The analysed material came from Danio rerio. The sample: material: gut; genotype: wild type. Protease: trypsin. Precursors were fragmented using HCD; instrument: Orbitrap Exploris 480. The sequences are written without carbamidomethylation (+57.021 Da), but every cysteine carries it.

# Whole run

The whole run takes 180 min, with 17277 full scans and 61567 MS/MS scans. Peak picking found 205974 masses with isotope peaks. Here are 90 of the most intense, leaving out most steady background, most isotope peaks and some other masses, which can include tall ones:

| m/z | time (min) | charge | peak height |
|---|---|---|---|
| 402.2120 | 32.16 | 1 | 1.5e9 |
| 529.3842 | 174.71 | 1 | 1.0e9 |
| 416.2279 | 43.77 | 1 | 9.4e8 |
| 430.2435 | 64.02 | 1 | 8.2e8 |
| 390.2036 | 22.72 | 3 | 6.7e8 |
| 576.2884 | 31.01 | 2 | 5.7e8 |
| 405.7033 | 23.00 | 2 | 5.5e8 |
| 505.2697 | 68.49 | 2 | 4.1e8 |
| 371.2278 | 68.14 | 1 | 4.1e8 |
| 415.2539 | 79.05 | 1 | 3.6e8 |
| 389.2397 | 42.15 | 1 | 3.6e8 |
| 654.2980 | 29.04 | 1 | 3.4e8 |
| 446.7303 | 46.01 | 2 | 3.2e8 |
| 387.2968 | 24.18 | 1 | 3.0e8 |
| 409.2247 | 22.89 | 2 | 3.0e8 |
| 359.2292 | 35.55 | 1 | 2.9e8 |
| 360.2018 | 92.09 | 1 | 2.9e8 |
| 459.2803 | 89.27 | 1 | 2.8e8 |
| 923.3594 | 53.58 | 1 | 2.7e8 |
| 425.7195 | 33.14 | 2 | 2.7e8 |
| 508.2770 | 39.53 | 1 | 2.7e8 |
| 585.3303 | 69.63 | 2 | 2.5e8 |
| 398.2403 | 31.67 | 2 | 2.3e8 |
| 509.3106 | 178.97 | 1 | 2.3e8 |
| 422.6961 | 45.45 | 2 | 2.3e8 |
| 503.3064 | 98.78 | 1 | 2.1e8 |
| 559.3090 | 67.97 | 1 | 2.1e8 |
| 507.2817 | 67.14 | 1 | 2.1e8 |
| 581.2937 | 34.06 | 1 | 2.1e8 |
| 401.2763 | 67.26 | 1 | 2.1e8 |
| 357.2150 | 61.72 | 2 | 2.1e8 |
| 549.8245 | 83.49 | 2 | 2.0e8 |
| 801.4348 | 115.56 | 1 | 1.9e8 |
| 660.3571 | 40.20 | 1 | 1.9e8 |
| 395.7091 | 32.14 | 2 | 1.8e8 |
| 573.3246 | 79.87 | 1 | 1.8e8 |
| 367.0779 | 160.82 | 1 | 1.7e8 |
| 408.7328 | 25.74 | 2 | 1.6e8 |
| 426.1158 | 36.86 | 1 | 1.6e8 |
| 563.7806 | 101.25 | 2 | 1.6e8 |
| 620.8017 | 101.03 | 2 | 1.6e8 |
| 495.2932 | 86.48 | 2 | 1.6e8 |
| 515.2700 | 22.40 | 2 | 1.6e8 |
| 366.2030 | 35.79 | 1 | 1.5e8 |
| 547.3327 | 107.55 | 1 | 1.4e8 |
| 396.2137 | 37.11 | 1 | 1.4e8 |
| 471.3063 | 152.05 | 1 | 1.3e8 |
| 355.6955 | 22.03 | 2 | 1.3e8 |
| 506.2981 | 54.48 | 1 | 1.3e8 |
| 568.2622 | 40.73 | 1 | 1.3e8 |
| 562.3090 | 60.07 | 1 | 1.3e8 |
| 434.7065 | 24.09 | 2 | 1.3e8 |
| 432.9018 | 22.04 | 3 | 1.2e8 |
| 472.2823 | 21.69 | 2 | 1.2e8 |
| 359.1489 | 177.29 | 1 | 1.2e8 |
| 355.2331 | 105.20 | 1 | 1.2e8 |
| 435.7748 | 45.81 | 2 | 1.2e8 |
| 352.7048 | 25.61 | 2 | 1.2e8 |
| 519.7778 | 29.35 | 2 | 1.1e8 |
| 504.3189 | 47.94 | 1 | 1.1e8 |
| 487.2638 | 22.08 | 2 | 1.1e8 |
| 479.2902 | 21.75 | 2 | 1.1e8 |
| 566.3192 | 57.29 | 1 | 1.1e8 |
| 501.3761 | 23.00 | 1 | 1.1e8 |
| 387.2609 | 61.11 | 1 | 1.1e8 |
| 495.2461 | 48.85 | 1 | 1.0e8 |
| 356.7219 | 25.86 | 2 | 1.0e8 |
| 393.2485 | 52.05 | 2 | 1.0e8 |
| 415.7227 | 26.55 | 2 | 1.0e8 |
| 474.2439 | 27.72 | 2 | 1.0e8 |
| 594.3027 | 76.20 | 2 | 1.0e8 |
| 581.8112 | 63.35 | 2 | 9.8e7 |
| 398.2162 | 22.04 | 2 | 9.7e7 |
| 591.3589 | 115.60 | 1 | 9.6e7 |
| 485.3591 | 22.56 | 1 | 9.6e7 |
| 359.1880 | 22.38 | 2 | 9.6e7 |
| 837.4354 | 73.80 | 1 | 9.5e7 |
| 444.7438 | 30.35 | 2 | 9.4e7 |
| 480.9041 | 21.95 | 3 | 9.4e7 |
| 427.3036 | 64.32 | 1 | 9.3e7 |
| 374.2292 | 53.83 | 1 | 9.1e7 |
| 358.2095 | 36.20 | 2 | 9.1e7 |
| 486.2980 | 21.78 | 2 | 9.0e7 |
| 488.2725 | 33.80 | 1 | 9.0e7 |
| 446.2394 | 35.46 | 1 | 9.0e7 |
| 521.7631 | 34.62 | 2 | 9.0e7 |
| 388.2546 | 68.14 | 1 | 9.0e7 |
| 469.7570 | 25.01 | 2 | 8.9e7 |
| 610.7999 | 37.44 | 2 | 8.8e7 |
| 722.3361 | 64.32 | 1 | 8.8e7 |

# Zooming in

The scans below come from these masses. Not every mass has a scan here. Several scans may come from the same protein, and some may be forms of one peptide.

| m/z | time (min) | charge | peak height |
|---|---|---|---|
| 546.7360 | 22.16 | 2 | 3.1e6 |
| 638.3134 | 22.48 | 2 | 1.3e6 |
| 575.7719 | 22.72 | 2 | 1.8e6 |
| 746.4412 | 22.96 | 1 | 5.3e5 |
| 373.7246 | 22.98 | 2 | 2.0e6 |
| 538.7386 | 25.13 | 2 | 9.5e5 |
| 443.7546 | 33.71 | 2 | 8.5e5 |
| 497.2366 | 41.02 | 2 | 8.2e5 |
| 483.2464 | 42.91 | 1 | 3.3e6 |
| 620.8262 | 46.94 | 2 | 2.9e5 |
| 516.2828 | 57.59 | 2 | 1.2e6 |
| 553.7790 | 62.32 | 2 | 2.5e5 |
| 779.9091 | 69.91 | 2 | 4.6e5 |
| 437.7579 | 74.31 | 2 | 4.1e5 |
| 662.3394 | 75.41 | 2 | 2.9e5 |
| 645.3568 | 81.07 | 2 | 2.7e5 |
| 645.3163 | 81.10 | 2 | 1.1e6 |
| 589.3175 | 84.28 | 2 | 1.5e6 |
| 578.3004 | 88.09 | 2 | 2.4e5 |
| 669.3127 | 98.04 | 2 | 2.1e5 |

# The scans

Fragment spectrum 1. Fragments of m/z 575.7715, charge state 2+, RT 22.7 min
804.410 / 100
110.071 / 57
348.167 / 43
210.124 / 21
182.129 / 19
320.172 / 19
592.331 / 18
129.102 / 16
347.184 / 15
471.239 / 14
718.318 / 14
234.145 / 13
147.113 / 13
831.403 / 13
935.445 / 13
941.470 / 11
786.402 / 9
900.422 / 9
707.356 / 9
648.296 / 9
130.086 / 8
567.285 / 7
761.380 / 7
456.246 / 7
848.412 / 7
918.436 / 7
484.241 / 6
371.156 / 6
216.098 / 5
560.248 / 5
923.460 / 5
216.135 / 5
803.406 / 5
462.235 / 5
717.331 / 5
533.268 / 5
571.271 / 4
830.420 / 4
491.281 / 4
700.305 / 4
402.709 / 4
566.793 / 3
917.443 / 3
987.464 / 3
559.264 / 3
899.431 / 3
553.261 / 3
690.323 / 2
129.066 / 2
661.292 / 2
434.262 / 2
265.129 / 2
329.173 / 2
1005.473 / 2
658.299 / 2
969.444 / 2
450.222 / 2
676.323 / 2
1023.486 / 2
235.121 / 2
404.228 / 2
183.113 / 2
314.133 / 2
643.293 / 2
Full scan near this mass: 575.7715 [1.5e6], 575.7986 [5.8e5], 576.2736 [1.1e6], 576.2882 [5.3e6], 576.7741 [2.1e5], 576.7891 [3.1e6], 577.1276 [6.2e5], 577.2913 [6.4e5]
Hits:
1) TNSSLDEQTR (confidence 0.90)
Protein: E1 ubiquitin-activating enzyme (uba1, A0A8M2B975)
Fragment ions: b2 216.098, y3 404.228, y4 533.268, y5 648.296, y6 761.380, y7 848.412, y8 935.445

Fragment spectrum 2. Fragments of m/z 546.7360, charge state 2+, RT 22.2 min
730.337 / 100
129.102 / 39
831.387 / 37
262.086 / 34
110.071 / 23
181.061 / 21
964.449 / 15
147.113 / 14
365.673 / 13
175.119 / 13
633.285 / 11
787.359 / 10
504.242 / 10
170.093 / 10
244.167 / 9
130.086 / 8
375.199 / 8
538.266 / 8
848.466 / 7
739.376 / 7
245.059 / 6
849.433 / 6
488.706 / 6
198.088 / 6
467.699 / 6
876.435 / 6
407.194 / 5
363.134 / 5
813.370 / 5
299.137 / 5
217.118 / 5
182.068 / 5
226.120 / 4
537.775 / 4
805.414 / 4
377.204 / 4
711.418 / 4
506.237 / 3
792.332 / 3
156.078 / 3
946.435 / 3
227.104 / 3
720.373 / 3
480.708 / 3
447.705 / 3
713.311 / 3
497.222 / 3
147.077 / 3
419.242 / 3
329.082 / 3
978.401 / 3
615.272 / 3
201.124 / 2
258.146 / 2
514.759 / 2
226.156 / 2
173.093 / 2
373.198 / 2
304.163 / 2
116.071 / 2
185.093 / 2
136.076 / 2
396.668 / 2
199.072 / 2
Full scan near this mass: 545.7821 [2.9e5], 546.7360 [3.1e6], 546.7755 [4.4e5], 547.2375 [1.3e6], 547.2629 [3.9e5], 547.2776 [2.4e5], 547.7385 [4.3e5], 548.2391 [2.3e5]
Hits:
1) NM(+15.99)TPEEAER (confidence 0.99)
Protein: Eukaryotic translation initiation factor 3 subunit E-B (eif3eb, Q1LUA8) (or a close relative)
Fragment ions: y1 175.119, b2-64 198.088, int. PE 227.104, b2-17 245.059, b2 262.086, b3-64 299.137, y2 304.163, b3 363.134, y6(2+) 365.673, y3 375.199, y7-18(2+) 407.194, y8-18(2+) 480.708, y4 504.242, y5-18 615.272, y5 633.285, y6-17 713.311, y6 730.337, y7-18 813.370, y7 831.387

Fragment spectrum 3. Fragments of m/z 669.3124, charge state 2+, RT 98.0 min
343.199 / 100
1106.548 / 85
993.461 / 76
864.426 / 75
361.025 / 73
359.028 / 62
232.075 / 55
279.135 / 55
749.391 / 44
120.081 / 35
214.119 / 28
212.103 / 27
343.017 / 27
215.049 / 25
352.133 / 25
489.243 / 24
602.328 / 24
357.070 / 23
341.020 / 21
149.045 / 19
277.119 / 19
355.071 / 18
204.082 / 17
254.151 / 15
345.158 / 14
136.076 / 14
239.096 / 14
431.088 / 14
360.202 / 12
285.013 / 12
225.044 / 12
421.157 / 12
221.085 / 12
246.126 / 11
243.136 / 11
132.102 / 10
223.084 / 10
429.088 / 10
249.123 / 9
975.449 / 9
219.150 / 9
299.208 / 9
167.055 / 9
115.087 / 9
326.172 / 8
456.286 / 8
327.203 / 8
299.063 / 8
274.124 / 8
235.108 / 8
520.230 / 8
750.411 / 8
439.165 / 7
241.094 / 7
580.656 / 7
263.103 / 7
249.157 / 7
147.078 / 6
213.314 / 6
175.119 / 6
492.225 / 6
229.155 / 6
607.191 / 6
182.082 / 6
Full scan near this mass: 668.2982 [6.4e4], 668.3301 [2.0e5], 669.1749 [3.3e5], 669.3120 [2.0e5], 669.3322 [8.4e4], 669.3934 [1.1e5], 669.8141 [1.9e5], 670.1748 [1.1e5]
Hits:
1) ACLEDFIENAR (confidence 0.99)
Protein: Eukaryotic translation initiation factor 3 subunit E-B (eif3eb, Q1LUA8) (or a close relative)
Fragment ions: immonium F 120.081, y1 175.119, a2 204.082, b2 232.075, b3 345.158, y3 360.202, y4 489.243, y5 602.328, y6 749.391, y7 864.426, y8-18 975.449, y8 993.461, y9 1106.548

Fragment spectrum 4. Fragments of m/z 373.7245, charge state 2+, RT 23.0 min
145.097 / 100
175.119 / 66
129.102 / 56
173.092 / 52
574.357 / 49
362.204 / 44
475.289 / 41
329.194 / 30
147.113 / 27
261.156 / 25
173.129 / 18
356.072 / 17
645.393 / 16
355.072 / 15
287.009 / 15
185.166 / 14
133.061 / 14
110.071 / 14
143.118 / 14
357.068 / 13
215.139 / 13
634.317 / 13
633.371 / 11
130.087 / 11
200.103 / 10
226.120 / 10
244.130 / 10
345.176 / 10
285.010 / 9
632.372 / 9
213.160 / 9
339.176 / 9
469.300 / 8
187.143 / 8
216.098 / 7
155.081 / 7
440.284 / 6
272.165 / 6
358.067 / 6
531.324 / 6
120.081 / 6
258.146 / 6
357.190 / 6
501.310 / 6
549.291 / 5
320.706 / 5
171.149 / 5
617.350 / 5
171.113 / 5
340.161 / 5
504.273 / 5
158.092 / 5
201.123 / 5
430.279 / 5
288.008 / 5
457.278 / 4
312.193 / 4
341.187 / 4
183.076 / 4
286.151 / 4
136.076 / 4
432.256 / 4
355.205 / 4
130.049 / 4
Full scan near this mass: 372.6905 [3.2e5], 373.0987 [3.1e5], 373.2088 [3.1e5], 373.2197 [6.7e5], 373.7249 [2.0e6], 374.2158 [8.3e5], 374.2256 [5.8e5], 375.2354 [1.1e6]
Hits:
1) TAVITNK (confidence 0.99)
Protein: Eukaryotic translation initiation factor 3 subunit E-B (eif3eb, Q1LUA8) (or a close relative)
Fragment ions: y1-18 129.102, y1-17 130.087, int. AV-28 143.118, a2 145.097, y1 147.113, b2-18 155.081, int. AV 171.113, b2 173.092, int. VI-28 185.166, int. IT-28 187.143, int. VI 213.160, int. IT 215.139, int. TN 216.098, y2-17 244.130, y2 261.156, y3-17 345.176, y3 362.204, y4-18 457.278, y4 475.289, y5 574.357, y6 645.393

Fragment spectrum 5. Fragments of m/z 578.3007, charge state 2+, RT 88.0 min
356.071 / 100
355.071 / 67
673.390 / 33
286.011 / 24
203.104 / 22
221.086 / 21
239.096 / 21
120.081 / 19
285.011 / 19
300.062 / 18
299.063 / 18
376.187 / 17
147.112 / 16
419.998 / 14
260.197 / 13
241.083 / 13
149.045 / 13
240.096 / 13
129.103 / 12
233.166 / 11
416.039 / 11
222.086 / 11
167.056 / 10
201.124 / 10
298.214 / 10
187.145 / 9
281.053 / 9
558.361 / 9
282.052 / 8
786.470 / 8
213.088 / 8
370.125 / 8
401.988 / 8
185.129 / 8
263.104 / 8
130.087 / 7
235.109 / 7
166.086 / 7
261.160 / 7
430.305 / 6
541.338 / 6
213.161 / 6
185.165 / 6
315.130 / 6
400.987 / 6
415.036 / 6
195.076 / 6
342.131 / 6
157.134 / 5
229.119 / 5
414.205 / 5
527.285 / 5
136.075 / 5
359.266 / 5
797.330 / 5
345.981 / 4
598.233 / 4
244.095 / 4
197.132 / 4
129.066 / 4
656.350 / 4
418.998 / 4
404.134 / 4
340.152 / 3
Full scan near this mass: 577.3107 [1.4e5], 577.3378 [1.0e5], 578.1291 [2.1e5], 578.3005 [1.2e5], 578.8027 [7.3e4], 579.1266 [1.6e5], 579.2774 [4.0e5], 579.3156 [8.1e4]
Hits:
1) (-17.03)-QEELDQAVIK (confidence 0.99)
Protein: E1 ubiquitin-activating enzyme (uba1, A0A8M2B975)
Fragment ions: y1-18 129.103, y1-17 130.087, y1 147.112, a2 213.088, b2 241.083, y2 260.197, a3 342.131, y3 359.266, b3 370.125, y4 430.305, y5-17 541.338, y5 558.361, b5 598.233, y6 673.390, y7 786.470, b7 797.330

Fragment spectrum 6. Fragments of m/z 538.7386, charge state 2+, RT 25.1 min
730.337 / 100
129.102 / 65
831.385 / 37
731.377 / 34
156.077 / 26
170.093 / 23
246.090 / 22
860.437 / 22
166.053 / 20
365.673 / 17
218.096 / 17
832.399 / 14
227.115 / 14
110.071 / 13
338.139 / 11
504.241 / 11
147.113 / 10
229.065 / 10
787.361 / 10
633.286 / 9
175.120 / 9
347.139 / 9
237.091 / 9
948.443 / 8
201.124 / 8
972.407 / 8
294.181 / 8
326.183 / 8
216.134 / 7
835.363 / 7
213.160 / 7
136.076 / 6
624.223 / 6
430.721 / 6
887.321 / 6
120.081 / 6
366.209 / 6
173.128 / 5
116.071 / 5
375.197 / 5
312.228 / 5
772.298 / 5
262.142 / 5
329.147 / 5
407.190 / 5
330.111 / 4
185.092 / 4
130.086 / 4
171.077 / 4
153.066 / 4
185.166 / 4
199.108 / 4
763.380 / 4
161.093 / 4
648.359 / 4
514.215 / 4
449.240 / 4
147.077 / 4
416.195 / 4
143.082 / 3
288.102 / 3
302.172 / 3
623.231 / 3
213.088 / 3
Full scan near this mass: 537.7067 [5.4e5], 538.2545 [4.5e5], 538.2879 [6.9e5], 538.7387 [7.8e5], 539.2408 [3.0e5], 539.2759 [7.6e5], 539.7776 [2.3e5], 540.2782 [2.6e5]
Relative to scan 2, the neutral mass is about 15.99 Da lighter. Recurring here: scan 2's y1, y3, y4, y5, y6, y6(2+) and y7. Moved by the same mass: that scan's b2 to 246.090, b3 to 347.139.
Hits:
1) NMTPEEAER (confidence 0.99)
Protein: Eukaryotic translation initiation factor 3 subunit E-B (eif3eb, Q1LUA8) (or a close relative)
Fragment ions: y1 175.120, a2 218.096, b2-17 229.065, b2 246.090, b3-17 330.111, b3 347.139, y6(2+) 365.673, y3 375.197, y7-18(2+) 407.190, y7(2+) 416.195, y4 504.241, y5 633.286, y6 730.337, y7 831.385

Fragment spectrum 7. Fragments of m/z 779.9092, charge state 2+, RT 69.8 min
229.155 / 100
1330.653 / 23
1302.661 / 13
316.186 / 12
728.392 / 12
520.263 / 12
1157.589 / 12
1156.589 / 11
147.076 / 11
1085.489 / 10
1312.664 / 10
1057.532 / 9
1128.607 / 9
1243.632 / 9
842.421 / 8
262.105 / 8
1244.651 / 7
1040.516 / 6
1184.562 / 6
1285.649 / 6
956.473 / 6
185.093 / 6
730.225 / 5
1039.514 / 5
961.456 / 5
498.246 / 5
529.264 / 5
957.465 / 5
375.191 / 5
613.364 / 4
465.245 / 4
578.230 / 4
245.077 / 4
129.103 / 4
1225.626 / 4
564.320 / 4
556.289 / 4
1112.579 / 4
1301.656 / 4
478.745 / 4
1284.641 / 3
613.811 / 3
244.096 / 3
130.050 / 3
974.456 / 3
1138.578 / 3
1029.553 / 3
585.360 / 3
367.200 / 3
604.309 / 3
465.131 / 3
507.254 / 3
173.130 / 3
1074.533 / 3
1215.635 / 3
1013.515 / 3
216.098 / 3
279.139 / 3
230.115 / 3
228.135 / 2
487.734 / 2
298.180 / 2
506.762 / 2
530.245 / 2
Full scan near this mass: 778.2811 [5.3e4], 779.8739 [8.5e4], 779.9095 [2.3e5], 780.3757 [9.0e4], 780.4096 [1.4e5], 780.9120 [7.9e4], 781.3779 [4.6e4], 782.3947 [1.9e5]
Hits:
1) LRETIDNNTVSSPL (confidence 0.99)
Protein: Eukaryotic translation initiation factor 3 subunit E-B (eif3eb, Q1LUA8) (or a close relative)
Fragment ions: int. SP 185.093, int. NT 216.098, y2 229.155, y3-18 298.180, y3 316.186, b8(2+) 478.745, b9-18(2+) 520.263, b9(2+) 529.264, b5 613.364, b11-17(2+) 613.811, b6 728.392, b7 842.421, b8 956.473, b9-18 1039.514, b9-17 1040.516, b9 1057.532, b10-18 1138.578, b10 1156.589, b10 iso1 1157.589, a11 1215.635, b11-18 1225.626, b11 1243.632, a12 1302.661, b12-18 1312.664, b12 1330.653

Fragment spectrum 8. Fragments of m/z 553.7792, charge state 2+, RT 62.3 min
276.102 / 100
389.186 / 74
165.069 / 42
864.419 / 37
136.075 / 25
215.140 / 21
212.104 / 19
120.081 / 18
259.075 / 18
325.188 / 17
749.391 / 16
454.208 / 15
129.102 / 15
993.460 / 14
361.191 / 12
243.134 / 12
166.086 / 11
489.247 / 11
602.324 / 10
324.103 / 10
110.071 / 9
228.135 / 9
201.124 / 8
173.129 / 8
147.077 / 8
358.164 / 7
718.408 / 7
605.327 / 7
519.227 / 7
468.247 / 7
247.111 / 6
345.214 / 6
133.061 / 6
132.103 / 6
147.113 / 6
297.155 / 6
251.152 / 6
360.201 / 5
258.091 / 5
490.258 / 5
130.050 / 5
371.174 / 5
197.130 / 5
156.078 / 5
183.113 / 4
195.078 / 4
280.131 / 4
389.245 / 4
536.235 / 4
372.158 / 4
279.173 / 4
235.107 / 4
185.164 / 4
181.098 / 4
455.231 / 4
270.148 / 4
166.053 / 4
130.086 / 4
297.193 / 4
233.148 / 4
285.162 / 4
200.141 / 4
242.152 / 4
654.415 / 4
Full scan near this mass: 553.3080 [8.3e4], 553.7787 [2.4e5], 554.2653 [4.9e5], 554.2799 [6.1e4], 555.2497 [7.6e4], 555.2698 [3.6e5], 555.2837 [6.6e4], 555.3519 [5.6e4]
Compared with scan 3, the neutral mass is about 231.07 Da lighter. Recurring here: scan 3's y3, y4, y5, y6, y7 and y8.
Hits:
1) LEDFIENAR (confidence 0.99)
Protein: Eukaryotic translation initiation factor 3 subunit E-B (eif3eb, Q1LUA8) (or a close relative)
Fragment ions: immonium F 120.081, a2 215.140, b2 243.134, b3 358.164, y3 360.201, y4 489.247, y5 602.324, y6 749.391, y7 864.419, y8 993.460

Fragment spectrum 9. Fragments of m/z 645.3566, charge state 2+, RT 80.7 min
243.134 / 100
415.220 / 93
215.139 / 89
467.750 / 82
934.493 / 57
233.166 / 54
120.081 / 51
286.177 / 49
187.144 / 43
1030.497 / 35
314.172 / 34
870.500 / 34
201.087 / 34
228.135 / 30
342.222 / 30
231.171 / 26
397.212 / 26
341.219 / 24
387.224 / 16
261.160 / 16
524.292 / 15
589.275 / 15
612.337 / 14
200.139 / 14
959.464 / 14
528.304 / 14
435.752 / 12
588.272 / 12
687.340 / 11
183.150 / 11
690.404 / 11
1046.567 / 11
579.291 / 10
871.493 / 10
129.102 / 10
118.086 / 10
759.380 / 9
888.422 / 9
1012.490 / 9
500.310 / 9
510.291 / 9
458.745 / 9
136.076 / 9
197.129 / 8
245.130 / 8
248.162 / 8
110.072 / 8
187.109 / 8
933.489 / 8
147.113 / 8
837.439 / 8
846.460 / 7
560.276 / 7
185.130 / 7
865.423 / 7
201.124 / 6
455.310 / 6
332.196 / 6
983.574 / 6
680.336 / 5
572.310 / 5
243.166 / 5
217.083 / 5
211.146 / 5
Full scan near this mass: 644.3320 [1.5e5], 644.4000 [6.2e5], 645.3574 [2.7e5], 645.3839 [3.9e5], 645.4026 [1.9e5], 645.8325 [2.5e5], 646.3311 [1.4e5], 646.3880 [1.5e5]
Hits:
1) LELPM(+15.99)TEIVTK (confidence 0.99)
Protein: E1 ubiquitin-activating enzyme (uba1, A0A8M2B975)
Fragment ions: y1-18 129.102, y1 147.113, a2 215.139, b2 243.134, y2 248.162, y5-18(2+) 286.177, y8-64(2+) 435.752, y8-18(2+) 458.745, y8(2+) 467.750, y9(2+) 524.292, int. PM(+15.99)TEI 588.272, int. PM(+15.99)TEIV 687.340, y6 690.404, y7 837.439, y8-64 870.500, y8 934.493, y9-64 983.574

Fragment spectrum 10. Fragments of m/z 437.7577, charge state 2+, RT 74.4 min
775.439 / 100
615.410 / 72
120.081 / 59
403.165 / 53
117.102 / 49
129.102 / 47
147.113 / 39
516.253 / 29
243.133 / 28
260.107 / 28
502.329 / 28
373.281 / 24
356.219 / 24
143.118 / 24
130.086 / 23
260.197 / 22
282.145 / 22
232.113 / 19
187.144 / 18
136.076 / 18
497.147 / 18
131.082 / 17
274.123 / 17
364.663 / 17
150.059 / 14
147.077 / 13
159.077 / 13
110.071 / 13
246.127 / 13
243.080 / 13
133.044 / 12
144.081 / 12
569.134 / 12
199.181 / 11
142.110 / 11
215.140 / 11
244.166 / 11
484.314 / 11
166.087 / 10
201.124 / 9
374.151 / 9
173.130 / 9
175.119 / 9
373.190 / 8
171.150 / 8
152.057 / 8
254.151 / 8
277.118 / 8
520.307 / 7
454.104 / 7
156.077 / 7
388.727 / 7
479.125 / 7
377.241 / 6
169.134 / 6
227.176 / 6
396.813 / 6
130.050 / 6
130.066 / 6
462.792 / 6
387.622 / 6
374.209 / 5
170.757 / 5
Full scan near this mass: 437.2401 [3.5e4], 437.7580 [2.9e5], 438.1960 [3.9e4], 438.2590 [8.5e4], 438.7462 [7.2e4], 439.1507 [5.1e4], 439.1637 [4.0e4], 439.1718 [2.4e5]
Hits:
1) VCLELLK (confidence 0.99)
Protein: E1 ubiquitin-activating enzyme (uba1, A0A8M2B975)
Fragment ions: y1-18 129.102, y1-17 130.086, immonium C(cam) 133.044, y1 147.113, a2 232.113, b2 260.107, y2 260.197, int. LEL 356.219, b3 373.190, y3 373.281, int. CLE 403.165, y4-18 484.314, y4 502.329, int. CLEL 516.253, y5 615.410, y6 775.439

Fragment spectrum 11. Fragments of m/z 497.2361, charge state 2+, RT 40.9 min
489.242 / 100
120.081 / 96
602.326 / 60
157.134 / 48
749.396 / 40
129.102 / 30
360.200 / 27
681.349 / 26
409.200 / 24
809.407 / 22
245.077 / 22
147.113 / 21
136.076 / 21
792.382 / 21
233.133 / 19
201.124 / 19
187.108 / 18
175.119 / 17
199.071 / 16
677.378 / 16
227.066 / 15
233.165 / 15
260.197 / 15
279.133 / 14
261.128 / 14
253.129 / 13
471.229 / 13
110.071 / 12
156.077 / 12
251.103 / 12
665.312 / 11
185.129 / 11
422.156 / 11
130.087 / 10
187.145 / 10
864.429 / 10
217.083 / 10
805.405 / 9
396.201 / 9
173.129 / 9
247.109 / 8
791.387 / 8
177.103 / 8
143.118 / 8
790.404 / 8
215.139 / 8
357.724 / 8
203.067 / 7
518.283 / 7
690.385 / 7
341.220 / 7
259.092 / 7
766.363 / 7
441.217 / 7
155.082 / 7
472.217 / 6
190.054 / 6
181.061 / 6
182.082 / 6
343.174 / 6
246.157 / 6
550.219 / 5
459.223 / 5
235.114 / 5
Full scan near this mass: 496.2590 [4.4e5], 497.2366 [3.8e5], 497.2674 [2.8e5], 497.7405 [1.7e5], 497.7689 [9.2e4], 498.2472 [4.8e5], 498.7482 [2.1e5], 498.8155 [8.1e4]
Against scan 8, the neutral mass is about 113.09 Da lighter. Recurring here: scan 8's y3, y4, y5, y6 and y7. Shifted by that mass: that scan's b3 to 245.077 (b2 here).
Hits:
1) EDFIENAR (confidence 0.99)
Protein: Eukaryotic translation initiation factor 3 subunit E-B (eif3eb, Q1LUA8) (or a close relative)
Fragment ions: immonium F 120.081, y1 175.119, a2 217.083, b2-18 227.066, b2 245.077, y2 246.157, y3-17 343.174, y3 360.200, y4-18 471.229, y4-17 472.217, y4 489.242, y5 602.326, y6 749.396, y7 864.429

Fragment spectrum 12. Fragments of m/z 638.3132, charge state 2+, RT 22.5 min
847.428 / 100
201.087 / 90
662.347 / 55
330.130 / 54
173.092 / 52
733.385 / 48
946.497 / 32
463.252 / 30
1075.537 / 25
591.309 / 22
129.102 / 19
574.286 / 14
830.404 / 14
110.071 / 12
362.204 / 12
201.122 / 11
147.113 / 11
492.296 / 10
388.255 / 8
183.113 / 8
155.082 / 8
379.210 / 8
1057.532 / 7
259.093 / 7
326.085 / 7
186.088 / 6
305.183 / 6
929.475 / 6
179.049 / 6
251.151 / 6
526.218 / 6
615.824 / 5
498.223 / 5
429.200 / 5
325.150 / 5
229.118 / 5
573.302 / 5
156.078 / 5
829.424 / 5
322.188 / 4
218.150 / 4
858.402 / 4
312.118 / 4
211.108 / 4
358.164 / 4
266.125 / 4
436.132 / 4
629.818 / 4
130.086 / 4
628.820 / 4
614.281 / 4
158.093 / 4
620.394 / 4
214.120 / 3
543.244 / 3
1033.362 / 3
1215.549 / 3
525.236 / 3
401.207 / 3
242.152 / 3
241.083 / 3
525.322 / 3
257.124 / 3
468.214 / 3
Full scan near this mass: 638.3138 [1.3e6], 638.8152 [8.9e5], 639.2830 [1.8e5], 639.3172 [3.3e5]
Hits:
1) AEEVNAAQTGSAK (confidence 0.99)
Protein: E1 ubiquitin-activating enzyme (uba1, A0A8M2B975)
Fragment ions: y1-18 129.102, y1-17 130.086, y1 147.113, int. NA-28 158.093, a2 173.092, int. NA 186.088, b2 201.087, y2-17 201.122, int. EV-18 211.108, int. VN 214.120, y2 218.150, int. EV 229.118, int. EE-18 241.083, int. NAA 257.124, int. EE 259.093, y3 305.183, b3-18 312.118, b3 330.130, int. EEV 358.164, y4 362.204, b4 429.200, y5 463.252, b5-18 525.236, b5-17 526.218, b5 543.244, y6-18 573.302, y6-17 574.286, y6 591.309, b6 614.281, y7 662.347, y8 733.385, y9-18 829.424, y9-17 830.404, y9 847.428, y10-17 929.475, y10 946.497, y11-18 1057.532, y11 1075.537

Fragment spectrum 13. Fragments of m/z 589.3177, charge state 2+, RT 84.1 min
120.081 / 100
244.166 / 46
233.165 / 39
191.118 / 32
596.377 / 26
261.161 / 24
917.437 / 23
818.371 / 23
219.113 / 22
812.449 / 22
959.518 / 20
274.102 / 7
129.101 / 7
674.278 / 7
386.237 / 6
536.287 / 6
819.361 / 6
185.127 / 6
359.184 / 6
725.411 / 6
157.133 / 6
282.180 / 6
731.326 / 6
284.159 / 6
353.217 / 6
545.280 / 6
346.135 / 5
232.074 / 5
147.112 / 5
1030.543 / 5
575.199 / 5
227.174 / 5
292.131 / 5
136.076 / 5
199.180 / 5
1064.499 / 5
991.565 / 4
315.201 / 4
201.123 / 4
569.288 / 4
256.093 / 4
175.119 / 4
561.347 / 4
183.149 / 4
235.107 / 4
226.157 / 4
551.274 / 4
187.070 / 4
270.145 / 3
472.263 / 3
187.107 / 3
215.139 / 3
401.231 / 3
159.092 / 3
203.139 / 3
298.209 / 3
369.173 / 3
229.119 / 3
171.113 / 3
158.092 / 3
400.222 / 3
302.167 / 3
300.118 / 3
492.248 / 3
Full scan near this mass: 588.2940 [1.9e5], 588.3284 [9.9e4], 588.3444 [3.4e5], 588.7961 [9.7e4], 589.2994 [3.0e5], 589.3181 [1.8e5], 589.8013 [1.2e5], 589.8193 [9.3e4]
Hits:
1) FAFSEPIAAPK (confidence 0.99)
Protein: E1 ubiquitin-activating enzyme (uba1, A0A8M2B975)
Fragment ions: immonium F 120.081, y1-18 129.101, y1 147.112, int. IA-28 157.133, int. IA 185.127, a2 191.118, b2 219.113, y2-18 226.157, int. FS 235.107, y2 244.166, int. PIA 282.180, y3 315.201, int. PIAA 353.217, y4 386.237, y6 596.377, y7 725.411, y8 812.449, y9 959.518, y10 1030.543

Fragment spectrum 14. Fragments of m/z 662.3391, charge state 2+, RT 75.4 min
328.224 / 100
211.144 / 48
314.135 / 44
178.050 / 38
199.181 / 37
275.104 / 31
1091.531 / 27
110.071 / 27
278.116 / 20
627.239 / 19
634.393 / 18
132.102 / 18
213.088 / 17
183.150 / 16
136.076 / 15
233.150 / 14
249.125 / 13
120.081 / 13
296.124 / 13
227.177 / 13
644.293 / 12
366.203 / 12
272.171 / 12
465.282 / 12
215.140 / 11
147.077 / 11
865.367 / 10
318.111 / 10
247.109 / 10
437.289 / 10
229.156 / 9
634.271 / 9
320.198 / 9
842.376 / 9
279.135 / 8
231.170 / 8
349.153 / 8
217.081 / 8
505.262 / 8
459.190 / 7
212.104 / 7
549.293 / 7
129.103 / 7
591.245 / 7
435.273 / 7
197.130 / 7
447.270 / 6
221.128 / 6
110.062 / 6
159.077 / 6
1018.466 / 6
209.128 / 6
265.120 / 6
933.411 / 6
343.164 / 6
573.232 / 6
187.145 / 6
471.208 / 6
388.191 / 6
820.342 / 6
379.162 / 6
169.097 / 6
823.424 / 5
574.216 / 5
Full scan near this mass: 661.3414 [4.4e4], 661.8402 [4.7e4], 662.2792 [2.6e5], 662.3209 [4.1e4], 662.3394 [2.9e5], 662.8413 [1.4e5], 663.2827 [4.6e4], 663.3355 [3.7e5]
Hits: unidentified

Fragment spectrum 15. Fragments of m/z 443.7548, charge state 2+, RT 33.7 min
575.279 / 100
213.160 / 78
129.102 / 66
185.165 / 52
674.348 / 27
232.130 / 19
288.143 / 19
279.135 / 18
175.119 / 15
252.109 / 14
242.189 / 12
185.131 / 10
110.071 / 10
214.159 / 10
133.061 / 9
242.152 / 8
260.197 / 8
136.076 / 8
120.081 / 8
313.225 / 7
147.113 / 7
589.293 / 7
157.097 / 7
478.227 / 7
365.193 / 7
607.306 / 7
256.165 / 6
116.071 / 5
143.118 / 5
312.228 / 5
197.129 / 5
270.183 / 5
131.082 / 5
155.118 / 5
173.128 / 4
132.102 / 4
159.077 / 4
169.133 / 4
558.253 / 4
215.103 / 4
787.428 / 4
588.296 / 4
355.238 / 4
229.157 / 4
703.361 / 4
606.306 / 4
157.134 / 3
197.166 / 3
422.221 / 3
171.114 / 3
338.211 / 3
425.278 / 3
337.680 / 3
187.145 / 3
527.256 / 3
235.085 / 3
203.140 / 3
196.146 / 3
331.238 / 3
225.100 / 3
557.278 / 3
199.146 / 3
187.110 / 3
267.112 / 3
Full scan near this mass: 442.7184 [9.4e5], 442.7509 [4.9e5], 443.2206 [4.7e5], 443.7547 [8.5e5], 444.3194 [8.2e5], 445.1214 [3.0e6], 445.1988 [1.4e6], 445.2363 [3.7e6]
Hits:
1) VLVPSTDR (confidence 0.95)
Protein: Eukaryotic translation initiation factor 3 subunit E-B (eif3eb, Q1LUA8)
Fragment ions: int. VP-28 169.133, y1 175.119, a2 185.165, int. VP 197.129, b2 213.160, y5-18(2+) 279.135, y5(2+) 288.143, b3 312.228, y6(2+) 337.680, y4 478.227, y5-17 558.253, y5 575.279, y6 674.348, y7 787.428

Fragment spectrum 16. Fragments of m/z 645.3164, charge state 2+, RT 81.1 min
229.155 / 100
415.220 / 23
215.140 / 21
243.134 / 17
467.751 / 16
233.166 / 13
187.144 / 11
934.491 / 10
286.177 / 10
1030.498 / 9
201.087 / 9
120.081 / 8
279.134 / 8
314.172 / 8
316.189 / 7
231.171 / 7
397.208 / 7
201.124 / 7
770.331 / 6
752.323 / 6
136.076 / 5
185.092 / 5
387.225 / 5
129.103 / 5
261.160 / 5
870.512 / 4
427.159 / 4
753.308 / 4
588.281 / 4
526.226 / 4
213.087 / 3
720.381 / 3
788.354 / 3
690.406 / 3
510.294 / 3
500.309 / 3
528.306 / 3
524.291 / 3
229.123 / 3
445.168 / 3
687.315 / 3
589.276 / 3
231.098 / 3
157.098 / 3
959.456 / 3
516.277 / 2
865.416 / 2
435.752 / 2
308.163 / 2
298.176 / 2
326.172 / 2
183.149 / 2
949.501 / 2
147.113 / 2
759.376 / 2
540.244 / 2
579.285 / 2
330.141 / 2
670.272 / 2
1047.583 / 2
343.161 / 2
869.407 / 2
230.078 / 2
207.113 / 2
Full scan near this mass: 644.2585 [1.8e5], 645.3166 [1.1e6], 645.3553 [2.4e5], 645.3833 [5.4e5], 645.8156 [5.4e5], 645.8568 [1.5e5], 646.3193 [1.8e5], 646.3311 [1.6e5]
Against scan 7, the neutral mass is about 269.19 Da lighter. Shared peaks include that scan's y2 and y3. Shifted by that mass: that scan's b9 to 788.354 (b7 here).
Hits:
1) ETIDNNTVSSPL (confidence 0.80)
Protein: Eukaryotic translation initiation factor 3 subunit E-B (eif3eb, Q1LUA8) (or a close relative), if the peptide is right
Fragment ions: b2-18 213.087, y2 229.155, b2 231.098, y3-18 298.176, y3 316.189, b3-18 326.172, int. NNT 330.141, int. IDN 343.161, int. DNNT 445.168, b6-17 670.272, b7-18 770.331, b7 788.354, b8-18 869.407

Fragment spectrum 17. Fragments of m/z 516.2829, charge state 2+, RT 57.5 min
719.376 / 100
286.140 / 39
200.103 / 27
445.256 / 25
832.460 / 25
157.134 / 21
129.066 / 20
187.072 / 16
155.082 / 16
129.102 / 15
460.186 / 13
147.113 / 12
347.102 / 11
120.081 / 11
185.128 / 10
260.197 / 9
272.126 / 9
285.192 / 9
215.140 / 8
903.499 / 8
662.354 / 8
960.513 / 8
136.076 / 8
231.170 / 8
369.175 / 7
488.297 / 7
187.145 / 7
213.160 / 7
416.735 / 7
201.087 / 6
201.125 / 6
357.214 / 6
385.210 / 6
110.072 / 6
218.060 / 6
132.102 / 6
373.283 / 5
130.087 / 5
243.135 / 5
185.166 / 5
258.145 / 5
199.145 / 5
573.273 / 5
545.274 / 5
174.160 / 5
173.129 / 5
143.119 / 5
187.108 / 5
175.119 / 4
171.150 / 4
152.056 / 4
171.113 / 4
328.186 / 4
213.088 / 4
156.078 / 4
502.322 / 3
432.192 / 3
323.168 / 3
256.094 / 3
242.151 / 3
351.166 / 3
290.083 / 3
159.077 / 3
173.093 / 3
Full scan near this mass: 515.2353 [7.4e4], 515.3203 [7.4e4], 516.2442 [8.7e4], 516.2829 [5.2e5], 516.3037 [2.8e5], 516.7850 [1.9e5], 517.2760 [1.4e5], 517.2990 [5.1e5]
Hits:
1) AGAIGCELLK (confidence 0.99)
Protein: E1 ubiquitin-activating enzyme (uba1, A0A8M2B975)
Fragment ions: b2 129.066, y1-18 129.102, y1-17 130.087, y1 147.113, b3 200.103, int. GAI 242.151, y2 260.197, y5-17(2+) 323.168, int. GCE 347.102, y3 373.283, y7(2+) 416.735, int. IGCE 460.186, y4 502.322, y5 662.354, y6 719.376, y7 832.460, y8 903.499, y9 960.513

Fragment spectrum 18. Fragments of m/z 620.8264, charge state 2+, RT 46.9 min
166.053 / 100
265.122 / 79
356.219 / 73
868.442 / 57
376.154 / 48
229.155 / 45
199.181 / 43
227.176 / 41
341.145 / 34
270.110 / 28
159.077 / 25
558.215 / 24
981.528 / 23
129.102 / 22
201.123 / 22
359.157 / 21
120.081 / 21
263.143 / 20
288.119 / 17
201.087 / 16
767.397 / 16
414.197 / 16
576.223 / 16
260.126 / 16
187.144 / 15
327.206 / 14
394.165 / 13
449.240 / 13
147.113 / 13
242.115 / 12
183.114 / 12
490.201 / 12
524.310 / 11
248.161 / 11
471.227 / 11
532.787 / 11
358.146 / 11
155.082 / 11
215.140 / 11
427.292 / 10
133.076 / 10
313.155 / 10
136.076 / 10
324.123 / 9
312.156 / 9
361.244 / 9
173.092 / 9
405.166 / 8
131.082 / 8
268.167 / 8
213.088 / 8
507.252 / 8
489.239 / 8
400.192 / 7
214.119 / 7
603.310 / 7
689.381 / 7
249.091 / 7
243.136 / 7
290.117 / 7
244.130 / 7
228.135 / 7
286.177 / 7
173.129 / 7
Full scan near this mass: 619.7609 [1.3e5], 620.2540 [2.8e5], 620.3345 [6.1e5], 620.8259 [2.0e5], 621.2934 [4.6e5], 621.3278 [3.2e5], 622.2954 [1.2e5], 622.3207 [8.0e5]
Hits:
1) TGTLTNEYLTK (confidence 0.99)
Protein: E1 ubiquitin-activating enzyme (uba1, A0A8M2B975)
Fragment ions: y1-18 129.102, a2 131.082, immonium Y 136.076, y1 147.113, b2 159.077, b3-18 242.115, y2 248.161, b3 260.126, y3 361.244, y4 524.310, y9-18(2+) 532.787, y6 767.397, y7 868.442, y8 981.528

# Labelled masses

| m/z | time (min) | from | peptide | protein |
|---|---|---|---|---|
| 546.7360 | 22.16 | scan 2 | NM(+15.99)TPEEAER | eif3eb (or a close relative) |
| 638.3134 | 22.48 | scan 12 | AEEVNAAQTGSAK | uba1 |
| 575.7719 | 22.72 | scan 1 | TNSSLDEQTR | uba1 |
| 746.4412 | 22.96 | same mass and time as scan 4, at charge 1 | TAVITNK | eif3eb (or a close relative) |
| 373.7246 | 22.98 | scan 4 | TAVITNK | eif3eb (or a close relative) |
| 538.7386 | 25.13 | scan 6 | NMTPEEAER | eif3eb (or a close relative) |
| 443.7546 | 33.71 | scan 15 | VLVPSTDR | eif3eb |
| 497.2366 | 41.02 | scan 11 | EDFIENAR | eif3eb (or a close relative) |
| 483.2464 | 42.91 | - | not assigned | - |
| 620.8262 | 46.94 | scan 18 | TGTLTNEYLTK | uba1 |
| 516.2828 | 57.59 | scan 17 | AGAIGCELLK | uba1 |
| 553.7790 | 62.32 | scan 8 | LEDFIENAR | eif3eb (or a close relative) |
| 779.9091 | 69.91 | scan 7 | LRETIDNNTVSSPL | eif3eb (or a close relative) |
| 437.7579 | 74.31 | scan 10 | VCLELLK | uba1 |
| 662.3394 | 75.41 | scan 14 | not assigned | - |
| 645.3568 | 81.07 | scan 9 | LELPM(+15.99)TEIVTK | uba1 |
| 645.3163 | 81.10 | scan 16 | ETIDNNTVSSPL (uncertain) | eif3eb (or a close relative), if the peptide is right |
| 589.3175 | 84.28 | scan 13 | FAFSEPIAAPK | uba1 |
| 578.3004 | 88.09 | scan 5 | (-17.03)-QEELDQAVIK | uba1 |
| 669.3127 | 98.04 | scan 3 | ACLEDFIENAR | eif3eb (or a close relative) |

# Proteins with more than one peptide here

- Scans 1, 5, 9, 10, 12, 13, 17 and 18: 8 peptides of E1 ubiquitin-activating enzyme (uba1, A0A8M2B975). These scans cover residues 148-158, 165-174, 362-384, 477-486, 905-911, 934-944 and 1011-1021 of its 1058 residues.
- Scans 2, 3, 4, 6, 7, 8, 11 and 15: 7 peptides of Eukaryotic translation initiation factor 3 subunit E-B (eif3eb, Q1LUA8). These scans cover residues 157-164, 193-206, 260-266, 328-338 and 362-370 of its 446 residues. 6 of the peptides could also come from a close relative. Scan 16 may belong here too.